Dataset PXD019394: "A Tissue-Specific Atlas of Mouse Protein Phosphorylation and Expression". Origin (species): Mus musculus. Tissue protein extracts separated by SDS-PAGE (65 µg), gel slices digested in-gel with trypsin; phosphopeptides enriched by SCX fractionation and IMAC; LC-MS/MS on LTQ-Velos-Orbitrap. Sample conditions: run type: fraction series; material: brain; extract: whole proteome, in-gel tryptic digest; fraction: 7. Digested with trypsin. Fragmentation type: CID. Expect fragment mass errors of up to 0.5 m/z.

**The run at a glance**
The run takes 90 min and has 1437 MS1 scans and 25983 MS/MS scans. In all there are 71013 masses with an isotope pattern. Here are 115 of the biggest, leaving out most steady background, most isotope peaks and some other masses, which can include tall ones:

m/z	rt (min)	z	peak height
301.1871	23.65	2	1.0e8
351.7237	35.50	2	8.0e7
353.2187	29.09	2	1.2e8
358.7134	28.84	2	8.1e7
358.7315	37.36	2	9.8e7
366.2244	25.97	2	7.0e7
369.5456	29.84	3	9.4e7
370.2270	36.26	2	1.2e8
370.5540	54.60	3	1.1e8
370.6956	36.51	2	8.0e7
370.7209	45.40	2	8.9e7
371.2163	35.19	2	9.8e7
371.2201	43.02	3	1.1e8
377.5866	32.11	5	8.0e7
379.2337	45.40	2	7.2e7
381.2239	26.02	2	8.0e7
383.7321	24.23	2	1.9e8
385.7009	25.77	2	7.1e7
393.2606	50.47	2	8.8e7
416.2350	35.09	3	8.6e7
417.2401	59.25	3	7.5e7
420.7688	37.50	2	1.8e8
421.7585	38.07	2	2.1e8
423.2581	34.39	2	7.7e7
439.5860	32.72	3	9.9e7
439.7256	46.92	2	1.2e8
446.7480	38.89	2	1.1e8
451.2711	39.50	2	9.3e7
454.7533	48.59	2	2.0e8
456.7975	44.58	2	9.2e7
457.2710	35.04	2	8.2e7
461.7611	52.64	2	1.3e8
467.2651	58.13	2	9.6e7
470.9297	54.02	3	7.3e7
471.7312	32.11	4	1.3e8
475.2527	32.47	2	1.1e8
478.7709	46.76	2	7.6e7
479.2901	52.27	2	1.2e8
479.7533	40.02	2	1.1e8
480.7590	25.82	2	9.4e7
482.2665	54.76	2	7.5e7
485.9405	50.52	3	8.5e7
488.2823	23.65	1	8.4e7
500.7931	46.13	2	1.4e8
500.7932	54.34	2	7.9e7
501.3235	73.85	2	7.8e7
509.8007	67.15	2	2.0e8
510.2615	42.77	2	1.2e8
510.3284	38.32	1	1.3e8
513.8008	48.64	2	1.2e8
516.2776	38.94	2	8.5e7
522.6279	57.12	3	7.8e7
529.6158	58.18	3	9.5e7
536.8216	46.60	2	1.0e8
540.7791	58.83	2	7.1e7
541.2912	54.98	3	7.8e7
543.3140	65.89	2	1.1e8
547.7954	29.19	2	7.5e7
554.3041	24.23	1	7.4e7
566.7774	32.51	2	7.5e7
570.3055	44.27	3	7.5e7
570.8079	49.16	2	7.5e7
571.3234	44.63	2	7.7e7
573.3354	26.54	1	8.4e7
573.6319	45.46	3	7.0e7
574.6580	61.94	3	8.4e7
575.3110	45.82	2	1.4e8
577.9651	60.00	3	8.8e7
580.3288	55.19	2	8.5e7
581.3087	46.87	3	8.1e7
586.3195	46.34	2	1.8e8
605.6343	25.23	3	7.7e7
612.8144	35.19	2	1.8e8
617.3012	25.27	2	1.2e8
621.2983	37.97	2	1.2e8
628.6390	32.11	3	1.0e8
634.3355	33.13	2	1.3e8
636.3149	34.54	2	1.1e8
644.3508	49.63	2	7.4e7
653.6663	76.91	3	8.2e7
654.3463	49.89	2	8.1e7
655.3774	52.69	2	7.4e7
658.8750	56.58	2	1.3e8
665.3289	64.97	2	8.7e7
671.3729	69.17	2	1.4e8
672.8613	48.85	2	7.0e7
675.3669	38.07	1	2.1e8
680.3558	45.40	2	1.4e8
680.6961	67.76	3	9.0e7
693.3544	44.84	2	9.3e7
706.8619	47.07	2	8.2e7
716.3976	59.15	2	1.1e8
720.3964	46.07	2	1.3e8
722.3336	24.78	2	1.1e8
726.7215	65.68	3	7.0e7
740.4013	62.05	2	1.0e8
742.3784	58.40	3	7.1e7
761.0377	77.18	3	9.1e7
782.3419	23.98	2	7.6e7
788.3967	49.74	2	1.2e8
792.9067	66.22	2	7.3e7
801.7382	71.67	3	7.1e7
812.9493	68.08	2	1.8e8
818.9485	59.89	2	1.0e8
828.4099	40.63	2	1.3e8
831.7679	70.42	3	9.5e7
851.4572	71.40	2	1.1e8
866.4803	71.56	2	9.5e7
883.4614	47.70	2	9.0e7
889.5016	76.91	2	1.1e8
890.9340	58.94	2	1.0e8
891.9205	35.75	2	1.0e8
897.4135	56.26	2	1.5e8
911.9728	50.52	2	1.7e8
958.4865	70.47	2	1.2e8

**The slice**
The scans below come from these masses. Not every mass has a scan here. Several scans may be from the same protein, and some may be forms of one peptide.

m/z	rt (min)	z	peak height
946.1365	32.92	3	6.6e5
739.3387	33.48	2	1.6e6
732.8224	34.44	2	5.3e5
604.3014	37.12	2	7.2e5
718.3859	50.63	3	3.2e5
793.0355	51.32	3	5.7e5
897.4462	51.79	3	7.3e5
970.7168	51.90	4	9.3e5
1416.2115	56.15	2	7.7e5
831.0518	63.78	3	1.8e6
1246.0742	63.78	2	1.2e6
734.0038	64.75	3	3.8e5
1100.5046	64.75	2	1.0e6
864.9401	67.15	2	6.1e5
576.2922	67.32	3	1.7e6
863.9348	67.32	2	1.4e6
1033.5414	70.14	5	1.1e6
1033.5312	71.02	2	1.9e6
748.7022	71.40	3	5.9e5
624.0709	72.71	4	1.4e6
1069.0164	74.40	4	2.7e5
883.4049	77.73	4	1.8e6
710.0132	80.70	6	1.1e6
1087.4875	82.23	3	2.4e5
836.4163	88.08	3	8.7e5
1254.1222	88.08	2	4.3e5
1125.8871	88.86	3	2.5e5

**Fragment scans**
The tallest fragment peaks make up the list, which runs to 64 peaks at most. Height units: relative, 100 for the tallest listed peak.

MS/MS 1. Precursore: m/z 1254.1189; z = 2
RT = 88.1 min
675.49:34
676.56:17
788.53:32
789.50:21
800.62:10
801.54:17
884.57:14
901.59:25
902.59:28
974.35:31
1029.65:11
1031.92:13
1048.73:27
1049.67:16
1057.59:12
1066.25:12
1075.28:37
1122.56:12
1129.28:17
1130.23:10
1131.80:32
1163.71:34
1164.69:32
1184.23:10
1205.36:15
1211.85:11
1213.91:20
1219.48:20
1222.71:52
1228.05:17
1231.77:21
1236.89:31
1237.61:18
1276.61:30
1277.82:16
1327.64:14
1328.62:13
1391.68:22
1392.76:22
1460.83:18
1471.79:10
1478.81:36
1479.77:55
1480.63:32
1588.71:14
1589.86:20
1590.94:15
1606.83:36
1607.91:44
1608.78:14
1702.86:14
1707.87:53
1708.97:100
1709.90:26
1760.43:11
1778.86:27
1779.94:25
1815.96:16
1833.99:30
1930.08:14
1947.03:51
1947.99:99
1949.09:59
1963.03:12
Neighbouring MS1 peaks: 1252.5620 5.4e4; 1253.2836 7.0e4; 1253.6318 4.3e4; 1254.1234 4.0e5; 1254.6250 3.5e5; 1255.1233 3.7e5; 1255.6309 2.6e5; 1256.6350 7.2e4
Proposed sequence: M[Oxidation]VISNPAATQSDIDFLIEEIER
Probability: 0.99
Annotation: {"675.49": "y5", "788.53": "y6", "1048.73": "y8", "1163.71": "y9", "1276.61": "y10", "1391.68": "y11", "1478.81": "y12", "1606.83": "y13", "1707.87": "y14", "1778.86": "y15", "1947.03": "y17", "974.35": "y17 2+", "1029.65": "b10", "1231.77": "b12", "1460.83": "y12-H2O", "1327.64": "b13-NH3", "1588.71": "b15-H2O", "1702.86": "b16-NH3", "1815.96": "b17-NH3", "884.57": "y7-NH3 or b9-NH3", "901.59": "y7 or b9", "1589.86": "y13-NH3 or b15-NH3", "676.56": "y5 13C", "789.50": "y6 13C", "1049.67": "y8 13C", "1164.69": "y9 13C", "1328.62": "b13-NH3 13C", "1392.76": "y11 13C", "1607.91": "y13 13C", "1779.94": "y15 13C"}

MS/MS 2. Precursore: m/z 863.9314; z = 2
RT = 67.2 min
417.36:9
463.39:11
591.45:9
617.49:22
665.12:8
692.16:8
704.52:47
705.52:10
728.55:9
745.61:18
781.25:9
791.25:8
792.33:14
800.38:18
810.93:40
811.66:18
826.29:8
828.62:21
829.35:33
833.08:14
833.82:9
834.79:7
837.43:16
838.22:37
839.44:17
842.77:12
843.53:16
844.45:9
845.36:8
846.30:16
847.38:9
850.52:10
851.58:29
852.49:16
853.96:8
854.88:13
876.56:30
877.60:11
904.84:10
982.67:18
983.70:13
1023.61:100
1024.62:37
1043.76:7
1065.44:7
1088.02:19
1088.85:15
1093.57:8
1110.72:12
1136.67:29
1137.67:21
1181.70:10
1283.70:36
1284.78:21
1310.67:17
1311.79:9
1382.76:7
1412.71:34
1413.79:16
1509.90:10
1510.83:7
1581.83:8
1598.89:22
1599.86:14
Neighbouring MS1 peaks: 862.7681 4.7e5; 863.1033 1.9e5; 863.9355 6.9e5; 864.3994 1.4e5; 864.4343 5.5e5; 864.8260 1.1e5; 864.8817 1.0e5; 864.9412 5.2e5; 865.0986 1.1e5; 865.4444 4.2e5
Proposed sequence: KWEFIFMQAEAQAK
Probability: 0.99
Annotation: {"417.36": "y4", "617.49": "y6", "745.61": "y7", "876.56": "y8", "1023.61": "y9", "1136.67": "y10", "1283.70": "y11", "1412.71": "y12", "1598.89": "y13", "591.45": "b4", "704.52": "b5", "851.58": "b6", "982.67": "b7", "1110.72": "b8", "1181.70": "b9", "1310.67": "b10", "1509.90": "b12", "1581.83": "y13-NH3", "1093.57": "b8-NH3", "854.88": "precursor-H2O 2+", "705.52": "b5 13C", "852.49": "b6 13C", "877.60": "y8 13C", "983.70": "b7 13C", "1024.62": "y9 13C", "1137.67": "y10 13C", "1284.78": "y11 13C", "1311.79": "b10 13C", "1413.79": "y12 13C", "1510.83": "b12 13C", "1599.86": "y13 13C"}

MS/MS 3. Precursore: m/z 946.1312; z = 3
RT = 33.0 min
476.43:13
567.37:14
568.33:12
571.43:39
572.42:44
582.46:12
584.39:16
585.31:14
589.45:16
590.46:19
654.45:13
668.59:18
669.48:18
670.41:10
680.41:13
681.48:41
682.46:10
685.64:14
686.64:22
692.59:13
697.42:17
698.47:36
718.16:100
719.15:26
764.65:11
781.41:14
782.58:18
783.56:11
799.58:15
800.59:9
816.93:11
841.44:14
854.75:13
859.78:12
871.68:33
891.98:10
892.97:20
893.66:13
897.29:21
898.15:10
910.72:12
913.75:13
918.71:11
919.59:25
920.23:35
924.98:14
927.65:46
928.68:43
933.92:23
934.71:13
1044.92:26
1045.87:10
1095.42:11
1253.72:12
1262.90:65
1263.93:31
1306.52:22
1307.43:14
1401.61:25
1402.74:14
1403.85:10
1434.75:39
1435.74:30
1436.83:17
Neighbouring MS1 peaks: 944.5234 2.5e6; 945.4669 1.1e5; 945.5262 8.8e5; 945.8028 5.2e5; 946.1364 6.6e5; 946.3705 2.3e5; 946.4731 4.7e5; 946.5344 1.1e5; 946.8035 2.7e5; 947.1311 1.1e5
Proposed sequence: SHSPTHTPTPETKPPTEDELHQ[Deamidated]QIK
Probability: 0.45
Other candidates: SHSPTHTPTPETKPPTEDELHQQ[Deamidated]IK, 0.40
Localization is not certain.
Annotation (best match): {"654.45": "y5", "718.16": "y12 2+", "782.58": "y13 2+", "1044.92": "y18 2+", "1095.42": "y19 2+", "1262.90": "y22 2+", "1306.52": "y23 2+", "871.68": "y23 3+", "1401.61": "b13", "913.75": "b17 2+", "1402.74": "b13 13C"}

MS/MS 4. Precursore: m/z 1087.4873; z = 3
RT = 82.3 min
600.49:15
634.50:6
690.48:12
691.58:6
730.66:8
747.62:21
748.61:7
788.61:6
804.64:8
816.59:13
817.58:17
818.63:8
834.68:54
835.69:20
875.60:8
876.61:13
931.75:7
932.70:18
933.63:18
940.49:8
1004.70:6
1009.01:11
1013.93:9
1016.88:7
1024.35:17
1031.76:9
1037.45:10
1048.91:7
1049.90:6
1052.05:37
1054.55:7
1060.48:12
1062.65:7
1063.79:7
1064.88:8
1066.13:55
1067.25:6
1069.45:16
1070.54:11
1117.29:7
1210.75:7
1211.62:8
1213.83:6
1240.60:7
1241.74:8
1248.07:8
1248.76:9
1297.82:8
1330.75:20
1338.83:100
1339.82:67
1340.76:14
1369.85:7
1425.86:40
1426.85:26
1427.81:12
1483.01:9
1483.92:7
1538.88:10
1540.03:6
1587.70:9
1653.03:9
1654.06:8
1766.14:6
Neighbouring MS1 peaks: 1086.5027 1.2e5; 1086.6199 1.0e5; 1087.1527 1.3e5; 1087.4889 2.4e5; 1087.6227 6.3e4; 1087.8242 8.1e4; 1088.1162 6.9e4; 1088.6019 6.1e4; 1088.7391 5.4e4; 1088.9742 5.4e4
Proposed sequence: EEFEMVFDGEPEHTNVC[Carbamidomethyl]FWYIPQSLR as its M+1 isotope
Probability: 0.65
Other candidates: EEFEMVFDGEPEHTN[Deamidated]VC[Carbamidomethyl]FWYIPQSLR, 0.10
The 1 Da shift has two readings: isotope or deamidation.
Annotation (best match): {"600.49": "y5", "876.61": "y7", "1062.65": "y8", "1369.85": "y10", "1024.35": "y16 2+", "1117.29": "y18 2+", "1248.07": "y20 2+", "1297.82": "y21 2+", "1330.75": "b21 2+", "1016.88": "b17-H2O 2+"}

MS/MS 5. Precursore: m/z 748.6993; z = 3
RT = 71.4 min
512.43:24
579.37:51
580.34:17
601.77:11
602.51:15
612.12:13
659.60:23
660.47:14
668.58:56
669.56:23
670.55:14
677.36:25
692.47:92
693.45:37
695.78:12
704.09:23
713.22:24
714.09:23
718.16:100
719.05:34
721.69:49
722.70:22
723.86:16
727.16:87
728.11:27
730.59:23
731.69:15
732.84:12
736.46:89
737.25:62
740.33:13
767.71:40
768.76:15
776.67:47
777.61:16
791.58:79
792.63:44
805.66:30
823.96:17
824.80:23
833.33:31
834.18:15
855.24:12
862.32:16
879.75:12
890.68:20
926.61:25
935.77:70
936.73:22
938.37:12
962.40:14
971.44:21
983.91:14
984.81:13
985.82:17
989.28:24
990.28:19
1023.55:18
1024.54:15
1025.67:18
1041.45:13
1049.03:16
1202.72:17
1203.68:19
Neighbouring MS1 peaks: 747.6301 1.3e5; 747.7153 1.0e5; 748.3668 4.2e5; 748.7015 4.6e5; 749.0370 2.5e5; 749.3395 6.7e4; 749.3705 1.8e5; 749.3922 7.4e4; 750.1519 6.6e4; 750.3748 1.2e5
Proposed sequence: EHDFFHLDPTN[Deamidated]VVLFEQR
Probability: 0.40
Other candidates: EHDFFHLDPTNVVLFEQR as its M+1 isotope, 0.35
The 1 Da shift has two readings: isotope or deamidation.
Annotation (best match): {"579.37": "y4", "692.47": "y5", "791.58": "y6", "890.68": "y7", "1203.68": "y10", "602.51": "y10 2+", "926.61": "b7", "1041.45": "b8", "833.33": "b14 2+", "1023.55": "b8-H2O", "580.34": "y4 13C", "693.45": "y5 13C", "792.63": "y6 13C"}

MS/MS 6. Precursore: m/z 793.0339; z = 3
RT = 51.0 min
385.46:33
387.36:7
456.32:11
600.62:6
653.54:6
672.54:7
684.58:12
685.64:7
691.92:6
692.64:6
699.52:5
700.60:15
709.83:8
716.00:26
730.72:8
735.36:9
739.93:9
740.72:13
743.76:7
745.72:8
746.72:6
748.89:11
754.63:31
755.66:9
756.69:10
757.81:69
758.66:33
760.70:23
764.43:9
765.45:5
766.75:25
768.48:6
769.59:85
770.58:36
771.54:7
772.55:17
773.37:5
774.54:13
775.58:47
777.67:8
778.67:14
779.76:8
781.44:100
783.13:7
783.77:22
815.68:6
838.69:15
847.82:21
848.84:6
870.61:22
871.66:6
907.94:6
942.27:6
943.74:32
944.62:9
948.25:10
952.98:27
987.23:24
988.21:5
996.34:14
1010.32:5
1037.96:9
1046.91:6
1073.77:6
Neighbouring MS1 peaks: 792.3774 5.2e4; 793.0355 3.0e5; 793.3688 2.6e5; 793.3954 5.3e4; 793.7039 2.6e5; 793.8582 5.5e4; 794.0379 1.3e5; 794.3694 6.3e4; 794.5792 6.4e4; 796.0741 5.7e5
Proposed sequence: not identified

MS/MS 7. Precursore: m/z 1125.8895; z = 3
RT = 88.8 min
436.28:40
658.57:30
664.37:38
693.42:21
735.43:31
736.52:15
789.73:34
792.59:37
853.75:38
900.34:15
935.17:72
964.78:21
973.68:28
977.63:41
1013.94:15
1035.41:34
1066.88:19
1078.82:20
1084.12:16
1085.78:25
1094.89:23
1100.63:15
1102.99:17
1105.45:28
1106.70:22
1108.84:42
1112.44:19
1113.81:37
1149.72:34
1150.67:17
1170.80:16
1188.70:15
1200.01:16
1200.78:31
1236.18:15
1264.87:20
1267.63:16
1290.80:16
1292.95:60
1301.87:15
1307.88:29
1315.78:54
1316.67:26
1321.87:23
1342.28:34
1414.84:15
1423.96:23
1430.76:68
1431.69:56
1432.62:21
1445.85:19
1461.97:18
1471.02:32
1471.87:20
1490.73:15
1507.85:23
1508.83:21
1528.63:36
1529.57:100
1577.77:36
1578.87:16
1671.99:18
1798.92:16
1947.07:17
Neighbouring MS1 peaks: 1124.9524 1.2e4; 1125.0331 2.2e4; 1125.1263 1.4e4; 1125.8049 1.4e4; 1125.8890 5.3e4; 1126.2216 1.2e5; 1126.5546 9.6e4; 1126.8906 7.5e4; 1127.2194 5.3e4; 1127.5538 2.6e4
Proposed sequence: GYVPLYVNATAGTTVYGAFDPIQEIADIC[Carbamidomethyl]EK
Probability: 0.99
Annotation: {"436.28": "y3", "664.37": "y5", "735.43": "y6", "1315.78": "y11", "658.57": "y11 2+", "1430.76": "y12", "1577.77": "y13", "789.73": "y13 2+", "853.75": "y15 2+", "935.17": "y16 2+", "1035.41": "y18 2+", "1085.78": "y19 2+", "1292.95": "y24 2+", "1342.28": "y25 2+", "1423.96": "y26 2+", "1528.63": "y28 2+", "693.42": "b6", "792.59": "b7", "1307.88": "b13", "1507.85": "b15", "1798.92": "b18", "900.34": "b18 2+", "973.68": "b19 2+", "1264.87": "b24 2+", "1471.02": "b28 2+", "1188.70": "b12-H2O", "1290.80": "b13-NH3", "964.78": "b19-H2O 2+", "1461.97": "b28-H2O 2+", "977.63": "b9 or y8", "1149.72": "b11 or y21 2+", "1200.01": "y22 2+ or b23 2+", "736.52": "y6 13C", "1316.67": "y11 13C", "1431.69": "y12 13C", "1508.83": "b15 13C", "1578.87": "y13 13C"}

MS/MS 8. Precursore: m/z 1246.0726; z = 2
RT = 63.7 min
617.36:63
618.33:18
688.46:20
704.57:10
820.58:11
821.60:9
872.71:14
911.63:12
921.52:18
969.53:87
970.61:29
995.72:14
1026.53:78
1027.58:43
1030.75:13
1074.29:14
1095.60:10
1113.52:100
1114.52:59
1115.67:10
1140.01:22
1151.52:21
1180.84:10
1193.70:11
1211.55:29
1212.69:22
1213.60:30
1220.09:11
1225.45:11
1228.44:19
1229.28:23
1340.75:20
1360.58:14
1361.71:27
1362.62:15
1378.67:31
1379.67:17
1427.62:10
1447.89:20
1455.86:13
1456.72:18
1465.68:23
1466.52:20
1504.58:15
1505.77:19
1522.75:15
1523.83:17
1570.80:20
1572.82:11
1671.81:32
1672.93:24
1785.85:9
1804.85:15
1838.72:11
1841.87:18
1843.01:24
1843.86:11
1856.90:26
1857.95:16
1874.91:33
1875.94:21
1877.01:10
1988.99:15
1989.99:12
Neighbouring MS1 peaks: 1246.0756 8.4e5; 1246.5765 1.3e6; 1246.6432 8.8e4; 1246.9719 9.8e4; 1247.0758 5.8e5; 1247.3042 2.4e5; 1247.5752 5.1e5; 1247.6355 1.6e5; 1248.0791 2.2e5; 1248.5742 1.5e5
Proposed sequence: NVMSAFGLTDDQVSGPPSAPTEDR
Probability: 0.99
Annotation: {"617.36": "y5", "688.46": "y6", "969.53": "y9", "1026.53": "y10", "1113.52": "y11", "1340.75": "y13", "1455.86": "y14", "1570.80": "y15", "1671.81": "y16", "1841.87": "y18", "1988.99": "y19", "1030.75": "y20 2+", "1074.29": "y21 2+", "820.58": "b8", "921.52": "b9", "1151.52": "b11", "1378.67": "b13", "1465.68": "b14", "1522.75": "b15", "1874.91": "b19", "1095.60": "y11-H2O", "1360.58": "b13-H2O", "1361.71": "b13-NH3", "1505.77": "b15-NH3", "1785.85": "b18-H2O", "1856.90": "b19-H2O", "618.33": "y5 13C", "970.61": "y9 13C", "1027.58": "y10 13C", "1114.52": "y11 13C", "1362.62": "b13-NH3 13C", "1379.67": "b13 13C", "1466.52": "b14 13C", "1523.83": "b15 13C", "1672.93": "y16 13C", "1843.01": "y18 13C", "1857.95": "b19-H2O 13C", "1875.94": "b19 13C", "1989.99": "y19 13C"}

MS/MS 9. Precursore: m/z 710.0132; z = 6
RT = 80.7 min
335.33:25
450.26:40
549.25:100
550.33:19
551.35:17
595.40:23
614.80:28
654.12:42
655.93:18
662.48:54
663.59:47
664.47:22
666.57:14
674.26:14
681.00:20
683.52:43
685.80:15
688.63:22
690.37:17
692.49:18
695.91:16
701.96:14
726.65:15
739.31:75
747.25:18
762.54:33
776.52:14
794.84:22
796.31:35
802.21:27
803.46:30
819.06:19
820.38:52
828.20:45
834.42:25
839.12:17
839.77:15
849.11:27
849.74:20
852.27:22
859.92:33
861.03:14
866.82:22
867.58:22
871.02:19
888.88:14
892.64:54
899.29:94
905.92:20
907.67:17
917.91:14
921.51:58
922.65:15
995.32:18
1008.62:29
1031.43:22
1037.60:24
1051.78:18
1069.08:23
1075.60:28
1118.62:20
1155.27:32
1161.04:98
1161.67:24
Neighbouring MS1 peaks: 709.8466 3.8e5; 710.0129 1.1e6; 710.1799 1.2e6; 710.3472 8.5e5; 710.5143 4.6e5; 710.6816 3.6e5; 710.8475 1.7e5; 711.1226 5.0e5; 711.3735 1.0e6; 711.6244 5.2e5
Proposed sequence: VLDFHHPHQLLEGMEGFNLELSDHPESLEQILVDC[Carbamidomethyl]R as its M+1 isotope
Probability: 0.65
Other candidates: VLDFHHPHQ[Deamidated]LLEGMEGFNLELSDHPESLEQILVDC[Carbamidomethyl]R, 0.10; VLDFHHPHQLLEGMEGFN[Deamidated]LELSDHPESLEQILVDC[Carbamidomethyl]R, 0.10
The 1 Da shift has two readings: isotope or deamidation.
Annotation (best match): {"335.33": "y2", "450.26": "y3", "549.25": "y4", "662.48": "y5", "762.54": "b13 2+", "828.20": "b14 2+", "892.64": "b15 2+", "1051.78": "b18 2+", "739.31": "b19 3+", "849.11": "b22 3+", "1161.04": "b30 3+", "550.33": "y4 13C"}

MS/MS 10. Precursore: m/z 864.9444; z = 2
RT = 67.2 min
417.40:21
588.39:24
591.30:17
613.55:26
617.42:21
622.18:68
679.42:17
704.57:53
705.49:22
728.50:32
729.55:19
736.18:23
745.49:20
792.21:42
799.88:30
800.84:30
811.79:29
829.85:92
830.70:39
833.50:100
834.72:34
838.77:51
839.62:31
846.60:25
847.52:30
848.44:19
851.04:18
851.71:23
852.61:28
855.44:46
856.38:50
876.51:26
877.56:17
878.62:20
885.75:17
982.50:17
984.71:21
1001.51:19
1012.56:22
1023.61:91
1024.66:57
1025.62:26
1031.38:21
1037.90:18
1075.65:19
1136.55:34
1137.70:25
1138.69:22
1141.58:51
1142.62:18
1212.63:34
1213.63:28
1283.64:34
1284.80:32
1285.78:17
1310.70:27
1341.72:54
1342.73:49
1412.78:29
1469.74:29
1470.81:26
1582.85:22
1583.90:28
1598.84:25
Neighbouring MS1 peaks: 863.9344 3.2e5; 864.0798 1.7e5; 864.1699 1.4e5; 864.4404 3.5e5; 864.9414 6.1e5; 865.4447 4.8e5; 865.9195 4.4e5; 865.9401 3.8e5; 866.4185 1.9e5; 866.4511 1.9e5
Proposed sequence: KWEFIFMQAEAQAK as its M+2 isotope
Probability: 0.99
Annotation: {"417.40": "y4", "617.42": "y6", "745.49": "y7", "876.51": "y8", "1023.61": "y9", "1136.55": "y10", "1283.64": "y11", "1412.78": "y12", "1598.84": "y13", "799.88": "y13 2+", "591.30": "b4", "704.57": "b5", "851.71": "b6", "982.50": "b7", "1310.70": "b10", "833.50": "b6-H2O", "705.49": "b5 13C", "877.56": "y8 13C", "1024.66": "y9 13C", "1137.70": "y10 13C", "1284.80": "y11 13C"}

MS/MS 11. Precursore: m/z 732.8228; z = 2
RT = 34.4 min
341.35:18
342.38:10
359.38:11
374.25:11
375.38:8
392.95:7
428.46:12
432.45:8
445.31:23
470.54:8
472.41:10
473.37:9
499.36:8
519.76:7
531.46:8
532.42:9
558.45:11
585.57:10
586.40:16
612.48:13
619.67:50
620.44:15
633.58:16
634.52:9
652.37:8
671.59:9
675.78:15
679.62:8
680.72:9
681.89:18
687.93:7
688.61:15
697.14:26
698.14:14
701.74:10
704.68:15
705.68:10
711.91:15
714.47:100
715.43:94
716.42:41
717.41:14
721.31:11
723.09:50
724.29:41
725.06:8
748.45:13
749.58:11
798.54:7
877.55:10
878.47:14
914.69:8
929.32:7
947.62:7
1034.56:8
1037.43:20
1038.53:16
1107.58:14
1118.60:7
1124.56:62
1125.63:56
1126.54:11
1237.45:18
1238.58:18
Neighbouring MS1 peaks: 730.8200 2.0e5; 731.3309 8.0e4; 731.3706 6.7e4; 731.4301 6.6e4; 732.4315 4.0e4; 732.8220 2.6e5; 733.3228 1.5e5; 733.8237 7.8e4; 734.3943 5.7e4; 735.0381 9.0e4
Proposed sequence: NLLSC[Carbamidomethyl]EN[Deamidated]SDQGAR
Probability: 0.75
Other candidates: NLLSC[Carbamidomethyl]ENSDQ[Deamidated]GAR, 0.20
Localization is not certain.
Annotation (best match): {"633.58": "y6", "748.45": "y7", "877.55": "y8", "1037.43": "y9", "1124.56": "y10", "1237.45": "y11", "619.67": "y11 2+", "341.35": "b3", "428.46": "b4", "1034.56": "b9", "1107.58": "y10-NH3", "1038.53": "y9 13C", "1125.63": "y10 13C"}

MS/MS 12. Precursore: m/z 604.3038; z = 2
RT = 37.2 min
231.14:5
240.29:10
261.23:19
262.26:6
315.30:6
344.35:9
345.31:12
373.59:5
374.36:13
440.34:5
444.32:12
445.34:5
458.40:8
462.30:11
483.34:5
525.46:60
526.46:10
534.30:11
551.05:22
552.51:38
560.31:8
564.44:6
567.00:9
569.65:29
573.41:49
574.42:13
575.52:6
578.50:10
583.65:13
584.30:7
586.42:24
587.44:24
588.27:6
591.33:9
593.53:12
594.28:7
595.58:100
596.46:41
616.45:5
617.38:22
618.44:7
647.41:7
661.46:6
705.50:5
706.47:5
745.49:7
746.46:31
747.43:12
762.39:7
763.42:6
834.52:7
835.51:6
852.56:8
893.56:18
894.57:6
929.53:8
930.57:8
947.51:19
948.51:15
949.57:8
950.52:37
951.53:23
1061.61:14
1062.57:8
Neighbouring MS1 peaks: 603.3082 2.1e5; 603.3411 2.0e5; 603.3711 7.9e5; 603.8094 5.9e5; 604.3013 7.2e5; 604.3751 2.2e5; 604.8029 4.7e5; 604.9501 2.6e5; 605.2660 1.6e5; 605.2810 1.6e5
Proposed sequence: GTVGFEN[Deamidated]QINK
Probability: 0.70
Other candidates: GTVGFENQ[Deamidated]INK, 0.25
Localization is not certain.
Annotation (best match): {"261.23": "y2", "374.36": "y3", "617.38": "y5", "746.46": "y6", "893.56": "y7", "950.52": "y8", "525.46": "y9 2+", "315.30": "b4", "462.30": "b5", "591.33": "b6", "834.52": "b8", "947.51": "b9", "1061.61": "b10", "567.00": "y10-H2O 2+", "240.29": "b3-H2O", "444.32": "b5-H2O", "573.41": "b6-H2O", "929.53": "b9-H2O", "930.57": "b9-NH3", "595.58": "precursor-H2O 2+", "574.42": "b6-H2O 13C", "618.44": "y5 13C", "747.43": "y6 13C", "894.57": "y7 13C", "951.53": "y8 13C", "1062.57": "b10 13C"}

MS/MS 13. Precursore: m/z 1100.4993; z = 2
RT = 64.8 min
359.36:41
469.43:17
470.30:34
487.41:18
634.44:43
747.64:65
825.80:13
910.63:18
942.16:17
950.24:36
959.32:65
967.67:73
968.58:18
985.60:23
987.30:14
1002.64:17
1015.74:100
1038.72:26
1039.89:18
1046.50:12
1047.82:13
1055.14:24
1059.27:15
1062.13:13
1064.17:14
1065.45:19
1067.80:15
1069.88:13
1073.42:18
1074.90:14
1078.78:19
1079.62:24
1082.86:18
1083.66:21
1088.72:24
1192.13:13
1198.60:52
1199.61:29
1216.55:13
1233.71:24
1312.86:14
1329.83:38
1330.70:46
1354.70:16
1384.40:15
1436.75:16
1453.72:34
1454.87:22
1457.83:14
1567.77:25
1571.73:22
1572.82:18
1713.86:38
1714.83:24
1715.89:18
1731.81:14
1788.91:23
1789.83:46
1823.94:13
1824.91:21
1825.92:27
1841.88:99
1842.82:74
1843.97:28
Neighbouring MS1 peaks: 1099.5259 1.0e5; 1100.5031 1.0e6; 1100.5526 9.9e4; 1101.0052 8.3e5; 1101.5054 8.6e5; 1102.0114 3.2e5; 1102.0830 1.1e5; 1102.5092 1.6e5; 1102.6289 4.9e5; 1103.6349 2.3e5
Proposed sequence: GILQGC[Carbamidomethyl]NQMC[Carbamidomethyl]AGYLFQPDK
Probability: 0.99
Annotation: {"359.36": "y3", "487.41": "y4", "634.44": "y5", "747.64": "y6", "910.63": "y7", "967.67": "y8", "1038.72": "y9", "1198.60": "y10", "1329.83": "y11", "1457.83": "y12", "1571.73": "y13", "1731.81": "y14", "1788.91": "y15", "959.32": "y16 2+", "1015.74": "y17 2+", "469.43": "b5", "1002.64": "b9", "1233.71": "b11", "1453.72": "b13", "1713.86": "b15", "1841.88": "b16", "950.24": "y16-H2O 2+", "985.60": "b9-NH3", "1216.55": "b11-NH3", "1436.75": "b13-NH3", "1823.94": "b16-H2O", "1824.91": "b16-NH3", "968.58": "y8 13C", "1039.89": "y9 13C", "1199.61": "y10 13C", "1454.87": "b13 13C", "1572.82": "y13 13C", "1825.92": "b16-NH3 13C", "1842.82": "b16 13C"}

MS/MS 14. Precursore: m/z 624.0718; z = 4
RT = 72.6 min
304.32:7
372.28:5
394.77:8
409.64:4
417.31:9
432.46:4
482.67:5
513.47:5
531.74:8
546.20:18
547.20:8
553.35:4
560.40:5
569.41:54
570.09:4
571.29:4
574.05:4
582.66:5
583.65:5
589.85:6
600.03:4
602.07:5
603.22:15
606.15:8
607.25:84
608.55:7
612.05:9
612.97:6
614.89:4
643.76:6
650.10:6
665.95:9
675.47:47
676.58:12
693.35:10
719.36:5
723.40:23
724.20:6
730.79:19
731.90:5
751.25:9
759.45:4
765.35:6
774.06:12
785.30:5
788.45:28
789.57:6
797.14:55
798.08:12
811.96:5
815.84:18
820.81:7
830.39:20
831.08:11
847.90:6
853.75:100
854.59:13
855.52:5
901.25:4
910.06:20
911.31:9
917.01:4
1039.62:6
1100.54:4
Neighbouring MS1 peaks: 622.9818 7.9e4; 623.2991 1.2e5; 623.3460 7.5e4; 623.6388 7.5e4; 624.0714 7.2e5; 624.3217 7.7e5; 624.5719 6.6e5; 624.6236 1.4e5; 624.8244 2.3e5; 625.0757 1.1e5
Proposed sequence: MVISNPAATQSDIDFLIEEIER as its M+2 isotope
Probability: 0.80
Other candidates: MVISN[Deamidated]PAATQSDIDFLIEEIER as its M+1 isotope, 0.10
The 1 Da shift has two readings: isotope or deamidation.
Annotation (best match): {"304.32": "y2", "417.31": "y3", "546.20": "y4", "675.47": "y5", "788.45": "y6", "394.77": "y6 2+", "1100.54": "b11", "608.55": "b12 2+", "547.20": "y4 13C", "676.58": "y5 13C", "789.57": "y6 13C"}

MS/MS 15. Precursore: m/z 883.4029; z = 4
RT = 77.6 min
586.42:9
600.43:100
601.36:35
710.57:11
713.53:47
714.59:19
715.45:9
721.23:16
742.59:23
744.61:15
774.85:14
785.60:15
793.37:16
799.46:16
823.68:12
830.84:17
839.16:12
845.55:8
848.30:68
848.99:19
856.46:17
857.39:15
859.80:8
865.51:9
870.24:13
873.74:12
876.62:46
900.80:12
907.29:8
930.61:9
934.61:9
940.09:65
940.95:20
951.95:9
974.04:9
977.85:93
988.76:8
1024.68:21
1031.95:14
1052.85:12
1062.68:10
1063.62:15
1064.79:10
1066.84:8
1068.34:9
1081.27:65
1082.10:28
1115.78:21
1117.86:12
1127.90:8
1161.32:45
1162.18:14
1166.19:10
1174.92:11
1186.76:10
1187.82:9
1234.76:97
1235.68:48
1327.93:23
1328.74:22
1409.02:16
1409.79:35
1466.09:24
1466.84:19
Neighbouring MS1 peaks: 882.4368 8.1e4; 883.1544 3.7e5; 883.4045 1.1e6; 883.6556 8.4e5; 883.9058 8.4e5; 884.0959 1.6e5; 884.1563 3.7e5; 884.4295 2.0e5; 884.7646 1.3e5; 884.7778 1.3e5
Proposed sequence: NREEFEMVFDGEPEHTN[Deamidated]VC[Carbamidomethyl]FWYIPQSLR
Probability: 0.75
Other candidates: N[Deamidated]REEFEMVFDGEPEHTNVC[Carbamidomethyl]FWYIPQSLR, 0.15
Localization is not certain.
Annotation (best match): {"600.43": "y5", "713.53": "y6", "876.62": "y7", "1062.68": "y8", "1024.68": "y16 2+", "1117.86": "y18 2+", "742.59": "b12 2+", "1031.95": "b17 2+", "1161.32": "b19 2+", "1409.79": "b22 2+", "940.09": "b22 3+", "1466.09": "b23 2+", "977.85": "b23 3+", "601.36": "y5 13C", "714.59": "y6 13C"}

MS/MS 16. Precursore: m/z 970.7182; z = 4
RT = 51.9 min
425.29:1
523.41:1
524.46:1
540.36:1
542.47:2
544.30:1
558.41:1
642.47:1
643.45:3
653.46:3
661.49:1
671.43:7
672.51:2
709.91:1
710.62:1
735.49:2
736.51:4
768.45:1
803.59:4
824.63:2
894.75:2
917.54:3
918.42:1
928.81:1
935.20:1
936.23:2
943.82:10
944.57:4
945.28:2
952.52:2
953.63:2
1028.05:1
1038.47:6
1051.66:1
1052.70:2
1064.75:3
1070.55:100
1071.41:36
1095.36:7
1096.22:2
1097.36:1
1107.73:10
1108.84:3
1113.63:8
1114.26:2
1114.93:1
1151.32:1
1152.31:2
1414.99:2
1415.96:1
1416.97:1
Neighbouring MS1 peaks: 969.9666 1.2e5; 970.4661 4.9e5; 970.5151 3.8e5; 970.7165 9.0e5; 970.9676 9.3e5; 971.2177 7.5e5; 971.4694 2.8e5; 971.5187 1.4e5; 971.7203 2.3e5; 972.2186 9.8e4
Proposed sequence: LLDSLEPPGEPGPSTSIPENDTVDGREEKPAASDSSGK as its M+1 isotope
Probability: 0.30
Other candidates: LLDSLEPPGEPGPSTSIPEN[Deamidated]DTVDGREEKPAASDSSGK, 0.10
Annotation (best match): {"1095.36": "y21 2+", "943.82": "y28 3+", "1070.55": "y32 3+", "542.47": "b5", "671.43": "b6", "653.46": "b6-H2O", "643.45": "a6", "672.51": "b6 13C"}

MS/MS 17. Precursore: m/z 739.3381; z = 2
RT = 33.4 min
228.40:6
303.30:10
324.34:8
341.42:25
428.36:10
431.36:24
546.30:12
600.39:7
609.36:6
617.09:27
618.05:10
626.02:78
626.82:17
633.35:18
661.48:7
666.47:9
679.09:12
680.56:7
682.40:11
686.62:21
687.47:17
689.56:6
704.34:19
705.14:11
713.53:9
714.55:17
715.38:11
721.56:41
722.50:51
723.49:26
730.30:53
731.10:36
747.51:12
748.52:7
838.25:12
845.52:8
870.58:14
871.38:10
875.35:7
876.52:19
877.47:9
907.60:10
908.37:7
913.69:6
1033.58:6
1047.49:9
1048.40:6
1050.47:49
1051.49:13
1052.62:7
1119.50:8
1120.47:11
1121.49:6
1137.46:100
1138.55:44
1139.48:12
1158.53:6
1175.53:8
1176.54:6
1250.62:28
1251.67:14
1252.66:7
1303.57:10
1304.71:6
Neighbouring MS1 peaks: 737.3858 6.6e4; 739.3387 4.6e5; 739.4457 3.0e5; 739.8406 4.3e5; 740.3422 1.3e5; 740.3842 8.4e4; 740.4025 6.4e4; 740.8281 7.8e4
Proposed sequence: NLLSC[Propionamide]ENSDQGAR
Probability: 0.90
Annotation: {"303.30": "y3", "431.36": "y4", "546.30": "y5", "633.35": "y6", "747.51": "y7", "876.52": "y8", "1050.47": "y9", "1137.46": "y10", "1250.62": "y11", "626.02": "y11 2+", "682.40": "y12 2+", "341.42": "b3", "428.36": "b4", "845.52": "b7", "1047.49": "b9", "1175.53": "b10", "1303.57": "b12", "1033.58": "y9-NH3", "1119.50": "y10-H2O", "1120.47": "y10-NH3", "324.34": "b3-NH3", "1158.53": "b10-NH3", "730.30": "precursor-H2O 2+", "748.52": "y7 13C", "877.47": "y8 13C", "1048.40": "b9 13C", "1051.49": "y9 13C", "1121.49": "y10-NH3 13C", "1138.55": "y10 13C", "1176.54": "b10 13C", "1251.67": "y11 13C", "1304.71": "b12 13C"}

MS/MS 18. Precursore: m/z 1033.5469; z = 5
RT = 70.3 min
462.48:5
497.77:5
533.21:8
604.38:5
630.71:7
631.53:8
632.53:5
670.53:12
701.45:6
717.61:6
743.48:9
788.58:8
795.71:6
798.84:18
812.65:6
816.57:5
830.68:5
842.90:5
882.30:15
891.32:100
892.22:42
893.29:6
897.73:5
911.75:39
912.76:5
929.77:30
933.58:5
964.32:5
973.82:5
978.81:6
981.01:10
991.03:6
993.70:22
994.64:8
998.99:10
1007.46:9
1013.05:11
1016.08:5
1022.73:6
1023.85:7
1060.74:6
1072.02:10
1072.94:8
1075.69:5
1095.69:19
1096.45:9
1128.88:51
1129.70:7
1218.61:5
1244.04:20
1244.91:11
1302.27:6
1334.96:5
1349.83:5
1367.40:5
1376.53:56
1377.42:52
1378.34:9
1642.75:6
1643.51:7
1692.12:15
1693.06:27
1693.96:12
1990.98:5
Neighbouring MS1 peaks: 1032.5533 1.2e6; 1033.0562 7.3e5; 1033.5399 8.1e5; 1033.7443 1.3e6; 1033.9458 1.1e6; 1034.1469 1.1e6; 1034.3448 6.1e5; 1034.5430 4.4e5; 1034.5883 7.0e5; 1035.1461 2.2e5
Proposed sequence: not identified

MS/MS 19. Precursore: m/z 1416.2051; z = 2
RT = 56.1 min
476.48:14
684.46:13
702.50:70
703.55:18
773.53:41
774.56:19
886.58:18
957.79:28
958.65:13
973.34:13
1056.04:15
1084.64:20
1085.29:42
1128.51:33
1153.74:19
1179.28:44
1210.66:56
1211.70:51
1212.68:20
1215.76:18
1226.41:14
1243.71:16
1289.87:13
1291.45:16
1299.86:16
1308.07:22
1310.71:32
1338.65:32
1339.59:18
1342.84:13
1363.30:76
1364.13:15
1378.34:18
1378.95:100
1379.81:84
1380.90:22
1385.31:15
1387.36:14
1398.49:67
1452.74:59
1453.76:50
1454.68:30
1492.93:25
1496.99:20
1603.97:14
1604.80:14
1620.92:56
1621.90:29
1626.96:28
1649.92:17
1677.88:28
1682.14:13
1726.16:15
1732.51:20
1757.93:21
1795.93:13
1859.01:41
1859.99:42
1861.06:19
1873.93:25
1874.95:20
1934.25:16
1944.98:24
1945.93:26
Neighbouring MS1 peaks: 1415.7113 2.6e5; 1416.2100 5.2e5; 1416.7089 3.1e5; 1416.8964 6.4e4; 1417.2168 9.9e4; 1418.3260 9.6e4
Proposed sequence: SEEETSPLVTHQNPAGPVAIAPELESK as its M+1 isotope
Probability: 0.45
Other candidates: SEEETSPLVTHQ[Deamidated]NPAGPVAIAPELESK, 0.35; SEEETSPLVTHQN[Deamidated]PAGPVAIAPELESK, 0.20
The 1 Da shift has two readings: isotope or deamidation.
Annotation (best match): {"476.48": "y4", "702.50": "y6", "773.53": "y7", "886.58": "y8", "957.79": "y9", "1153.74": "y11", "1378.95": "y14", "1492.93": "y15", "1620.92": "y16", "1859.01": "y18", "1084.64": "y21 2+", "1128.51": "y22 2+", "1308.07": "y25 2+", "1210.66": "b11", "1338.65": "b12", "1452.74": "b13", "1677.88": "b16", "1873.93": "b18", "1944.98": "b19", "1342.84": "b26 2+", "684.46": "y6-H2O", "1603.97": "y16-NH3", "1310.71": "a12", "1649.92": "a16", "1757.93": "y17 or b17-NH3", "703.55": "y6 13C", "774.56": "y7 13C", "958.65": "y9 13C", "1211.70": "b11 13C", "1339.59": "b12 13C", "1379.81": "y14 13C", "1453.76": "b13 13C", "1604.80": "y16-NH3 13C", "1621.90": "y16 13C", "1859.99": "y18 13C", "1874.95": "b18 13C", "1945.93": "b19 13C"}

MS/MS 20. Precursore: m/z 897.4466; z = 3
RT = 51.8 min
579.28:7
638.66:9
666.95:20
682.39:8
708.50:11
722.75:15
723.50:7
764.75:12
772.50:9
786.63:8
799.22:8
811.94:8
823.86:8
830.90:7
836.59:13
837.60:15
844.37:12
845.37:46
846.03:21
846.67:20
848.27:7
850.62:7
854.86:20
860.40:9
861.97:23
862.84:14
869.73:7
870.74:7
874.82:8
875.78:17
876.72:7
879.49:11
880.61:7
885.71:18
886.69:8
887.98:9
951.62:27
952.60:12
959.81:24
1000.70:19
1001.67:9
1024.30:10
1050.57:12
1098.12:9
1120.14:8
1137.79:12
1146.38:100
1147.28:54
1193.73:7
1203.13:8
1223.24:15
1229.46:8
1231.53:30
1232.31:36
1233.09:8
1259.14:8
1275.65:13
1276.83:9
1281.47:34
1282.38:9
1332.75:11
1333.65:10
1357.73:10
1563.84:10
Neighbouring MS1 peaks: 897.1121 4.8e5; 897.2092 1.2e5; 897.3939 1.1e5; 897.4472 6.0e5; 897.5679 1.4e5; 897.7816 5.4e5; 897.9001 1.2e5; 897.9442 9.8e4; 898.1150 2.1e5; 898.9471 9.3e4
Proposed sequence: KVGNPFELDTQQGPQVDKEQFER as its M+1 isotope
Probability: 0.90
Annotation: {"579.28": "y4", "708.50": "y5", "836.59": "y6", "951.62": "y7", "1050.57": "y8", "1275.65": "y10", "638.66": "y10 2+", "1332.75": "y11", "666.95": "y11 2+", "845.37": "y14 2+", "959.81": "y16 2+", "1024.30": "y17 2+", "1146.38": "y19 2+", "764.75": "y19 3+", "1203.13": "y20 2+", "1231.53": "y21 2+", "1281.47": "y22 2+", "854.86": "y22 3+", "772.50": "b7", "885.71": "b8", "1000.70": "b9", "1357.73": "b12", "1120.14": "b20 2+", "1193.73": "b21 2+", "886.69": "b8 13C", "952.60": "y7 13C", "1001.67": "b9 13C", "1276.83": "y10 13C", "1333.65": "y11 13C"}

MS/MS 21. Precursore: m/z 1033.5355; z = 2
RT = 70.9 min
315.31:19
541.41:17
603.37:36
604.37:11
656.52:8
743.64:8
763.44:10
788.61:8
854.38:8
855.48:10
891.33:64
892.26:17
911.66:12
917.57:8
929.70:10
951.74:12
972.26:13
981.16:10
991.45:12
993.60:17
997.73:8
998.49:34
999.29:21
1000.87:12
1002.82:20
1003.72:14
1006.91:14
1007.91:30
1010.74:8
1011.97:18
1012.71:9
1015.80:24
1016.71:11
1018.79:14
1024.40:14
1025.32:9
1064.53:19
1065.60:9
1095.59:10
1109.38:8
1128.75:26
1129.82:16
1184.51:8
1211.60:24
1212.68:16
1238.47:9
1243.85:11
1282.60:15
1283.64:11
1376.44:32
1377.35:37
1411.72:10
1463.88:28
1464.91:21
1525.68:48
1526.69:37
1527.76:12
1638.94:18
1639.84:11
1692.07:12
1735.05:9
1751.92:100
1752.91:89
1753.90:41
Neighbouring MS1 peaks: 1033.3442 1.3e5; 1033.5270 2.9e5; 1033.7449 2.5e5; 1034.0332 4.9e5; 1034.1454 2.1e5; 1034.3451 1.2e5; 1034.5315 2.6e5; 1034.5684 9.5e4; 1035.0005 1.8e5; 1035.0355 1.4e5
Proposed sequence: RTETDFSNLFAQDLLPAK
Probability: 0.99
Annotation: {"315.31": "y3", "541.41": "y5", "656.52": "y6", "855.48": "y8", "1463.88": "y13", "603.37": "b5", "1064.53": "b9", "1211.60": "b10", "1282.60": "b11", "1525.68": "b13", "763.44": "b13 2+", "1638.94": "b14", "1751.92": "b15", "1024.40": "precursor-H2O 2+", "604.37": "b5 13C", "1065.60": "b9 13C", "1212.68": "b10 13C", "1283.64": "b11 13C", "1464.91": "y13 13C", "1526.69": "b13 13C", "1639.84": "b14 13C", "1752.91": "b15 13C"}

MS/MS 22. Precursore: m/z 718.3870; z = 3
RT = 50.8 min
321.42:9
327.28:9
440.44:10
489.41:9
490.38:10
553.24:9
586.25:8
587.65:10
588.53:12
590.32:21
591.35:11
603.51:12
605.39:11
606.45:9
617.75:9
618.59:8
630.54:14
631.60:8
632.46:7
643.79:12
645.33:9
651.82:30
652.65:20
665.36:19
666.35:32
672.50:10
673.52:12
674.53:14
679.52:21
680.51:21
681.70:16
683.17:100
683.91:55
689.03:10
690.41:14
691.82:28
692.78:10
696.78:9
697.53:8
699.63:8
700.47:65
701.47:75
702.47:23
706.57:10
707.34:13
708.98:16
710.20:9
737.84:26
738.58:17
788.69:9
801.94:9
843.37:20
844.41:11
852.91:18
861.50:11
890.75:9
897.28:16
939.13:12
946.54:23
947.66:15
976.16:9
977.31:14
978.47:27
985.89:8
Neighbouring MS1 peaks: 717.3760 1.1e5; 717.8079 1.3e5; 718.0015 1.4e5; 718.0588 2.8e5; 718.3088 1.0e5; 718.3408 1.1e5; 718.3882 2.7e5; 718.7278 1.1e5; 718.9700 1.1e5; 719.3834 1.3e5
Proposed sequence: NFVAPHLAQPVGN[Deamidated]QPLPPGAK
Probability: 0.50
Other candidates: NFVAPHLAQPVGNQ[Deamidated]PLPPGAK, 0.25; NFVAPHLAQ[Deamidated]PVGNQPLPPGAK, 0.20
Localization is not certain.
Annotation (best match): {"679.52": "y7", "490.38": "y10 2+", "861.50": "y17 2+", "897.28": "y18 2+", "946.54": "y19 2+", "666.35": "b6", "978.47": "b9", "737.84": "b14 2+"}

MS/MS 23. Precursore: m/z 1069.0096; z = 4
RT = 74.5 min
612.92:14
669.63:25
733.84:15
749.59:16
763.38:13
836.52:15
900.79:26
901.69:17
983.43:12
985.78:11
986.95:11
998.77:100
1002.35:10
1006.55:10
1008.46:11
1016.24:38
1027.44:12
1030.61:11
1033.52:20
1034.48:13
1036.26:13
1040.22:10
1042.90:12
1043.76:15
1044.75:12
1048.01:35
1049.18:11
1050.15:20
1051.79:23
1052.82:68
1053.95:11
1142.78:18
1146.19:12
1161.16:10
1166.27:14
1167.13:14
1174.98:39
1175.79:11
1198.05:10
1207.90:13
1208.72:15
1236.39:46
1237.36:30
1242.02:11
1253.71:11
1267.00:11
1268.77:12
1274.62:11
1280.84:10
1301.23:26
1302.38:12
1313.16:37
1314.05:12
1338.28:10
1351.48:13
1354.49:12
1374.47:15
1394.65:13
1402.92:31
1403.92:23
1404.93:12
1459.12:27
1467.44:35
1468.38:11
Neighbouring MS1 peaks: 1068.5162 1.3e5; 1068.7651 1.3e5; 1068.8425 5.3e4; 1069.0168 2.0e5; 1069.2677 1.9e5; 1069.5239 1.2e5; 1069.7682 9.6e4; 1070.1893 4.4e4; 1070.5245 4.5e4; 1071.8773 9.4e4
Proposed sequence: VLDFHHPHQLLEGM[Oxidation]EGFNLELSDHPESLEQ[Deamidated]ILVDC[Carbamidomethyl]R as its M+2 isotope
Probability: 0.55
Other candidates: VLDFHHPHQLLEGM[Oxidation]EGFN[Deamidated]LELSDHPESLEQILVDC[Carbamidomethyl]R as its M+2 isotope, 0.15
Annotation (best match): {"1033.52": "y8", "1236.39": "y21 2+", "1301.23": "y22 2+", "1402.92": "y24 2+", "1467.44": "y25 2+", "1142.78": "y29 3+", "1174.98": "y30 3+", "983.43": "b8", "612.92": "b10 2+", "669.63": "b11 2+", "733.84": "b12 2+", "1280.84": "b22 2+", "1338.28": "b23 2+", "1313.16": "b34 3+", "1034.48": "y8 13C"}

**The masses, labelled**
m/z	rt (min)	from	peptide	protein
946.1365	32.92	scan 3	SHSPTHTPTPETKPPTEDELHQ[Deamidated]QIK (site uncertain)	Rgs7
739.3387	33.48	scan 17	NLLSC[Propionamide]ENSDQGAR	Gad1
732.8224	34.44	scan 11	NLLSC[Carbamidomethyl]EN[Deamidated]SDQGAR (site uncertain)	Gad1
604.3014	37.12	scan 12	GTVGFEN[Deamidated]QINK (site uncertain)	Gad1
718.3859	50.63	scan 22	NFVAPHLAQPVGN[Deamidated]QPLPPGAK (site uncertain)	Tbrg4
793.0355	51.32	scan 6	unassigned	-
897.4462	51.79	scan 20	KVGNPFELDTQQGPQVDKEQFER as its M+1 isotope	Aldh1b1
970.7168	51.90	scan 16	LLDSLEPPGEPGPSTSIPENDTVDGREEKPAASDSSGK as its M+1 isotope (only a guess)	Tfg, if the peptide is right
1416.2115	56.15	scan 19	SEEETSPLVTHQNPAGPVAIAPELESK as its M+1 isotope (uncertain)	Slc1a4
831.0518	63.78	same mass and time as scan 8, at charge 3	NVMSAFGLTDDQVSGPPSAPTEDR	Tfg
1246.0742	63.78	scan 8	NVMSAFGLTDDQVSGPPSAPTEDR	Tfg
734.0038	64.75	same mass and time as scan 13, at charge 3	GILQGC[Carbamidomethyl]NQMC[Carbamidomethyl]AGYLFQPDK	Gad1
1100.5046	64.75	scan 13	GILQGC[Carbamidomethyl]NQMC[Carbamidomethyl]AGYLFQPDK	Gad1
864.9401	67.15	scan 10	KWEFIFMQAEAQAK as its M+2 isotope	Rgs7
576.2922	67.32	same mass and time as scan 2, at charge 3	KWEFIFMQAEAQAK	Rgs7
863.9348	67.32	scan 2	KWEFIFMQAEAQAK	Rgs7
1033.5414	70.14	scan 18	unassigned	-
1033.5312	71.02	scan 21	RTETDFSNLFAQDLLPAK	Gad1
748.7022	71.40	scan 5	EHDFFHLDPTN[Deamidated]VVLFEQR (only a guess)	Uap1l1, if the peptide is right
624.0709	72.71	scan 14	MVISNPAATQSDIDFLIEEIER as its M+2 isotope (uncertain)	Gad1
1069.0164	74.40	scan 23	VLDFHHPHQLLEGM[Oxidation]EGFNLELSDHPESLEQ[Deamidated]ILVDC[Carbamidomethyl]R as its M+2 isotope (uncertain)	Gad1, if the peptide is right
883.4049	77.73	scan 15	NREEFEMVFDGEPEHTN[Deamidated]VC[Carbamidomethyl]FWYIPQSLR (site uncertain)	Gad1
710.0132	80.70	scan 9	VLDFHHPHQLLEGMEGFNLELSDHPESLEQILVDC[Carbamidomethyl]R as its M+1 isotope (uncertain)	Gad1
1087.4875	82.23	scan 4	EEFEMVFDGEPEHTNVC[Carbamidomethyl]FWYIPQSLR as its M+1 isotope (uncertain)	Gad1, if the peptide is right
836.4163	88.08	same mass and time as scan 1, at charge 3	M[Oxidation]VISNPAATQSDIDFLIEEIER	Gad1
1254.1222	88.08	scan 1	M[Oxidation]VISNPAATQSDIDFLIEEIER	Gad1
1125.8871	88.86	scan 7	GYVPLYVNATAGTTVYGAFDPIQEIADIC[Carbamidomethyl]EK	Gad1

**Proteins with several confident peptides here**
- Scans 1, 7, 9, 11, 12, 13, 14, 15, 17 and 21: 8 peptides of Glutamate decarboxylase 1 (Gad1, P48318). These scans cover residues 74-86, 89-106, 137-172, 334-364, 421-439, 471-481, 495-522 and 567-588 of its 593 residues. Scans 4 and 23 may belong here too.
- Scans 2, 3 and 10: 2 peptides of Regulator of G-protein signaling 7 (Rgs7, O54829). These scans cover residues 163-176 and 239-263 of its 469 residues.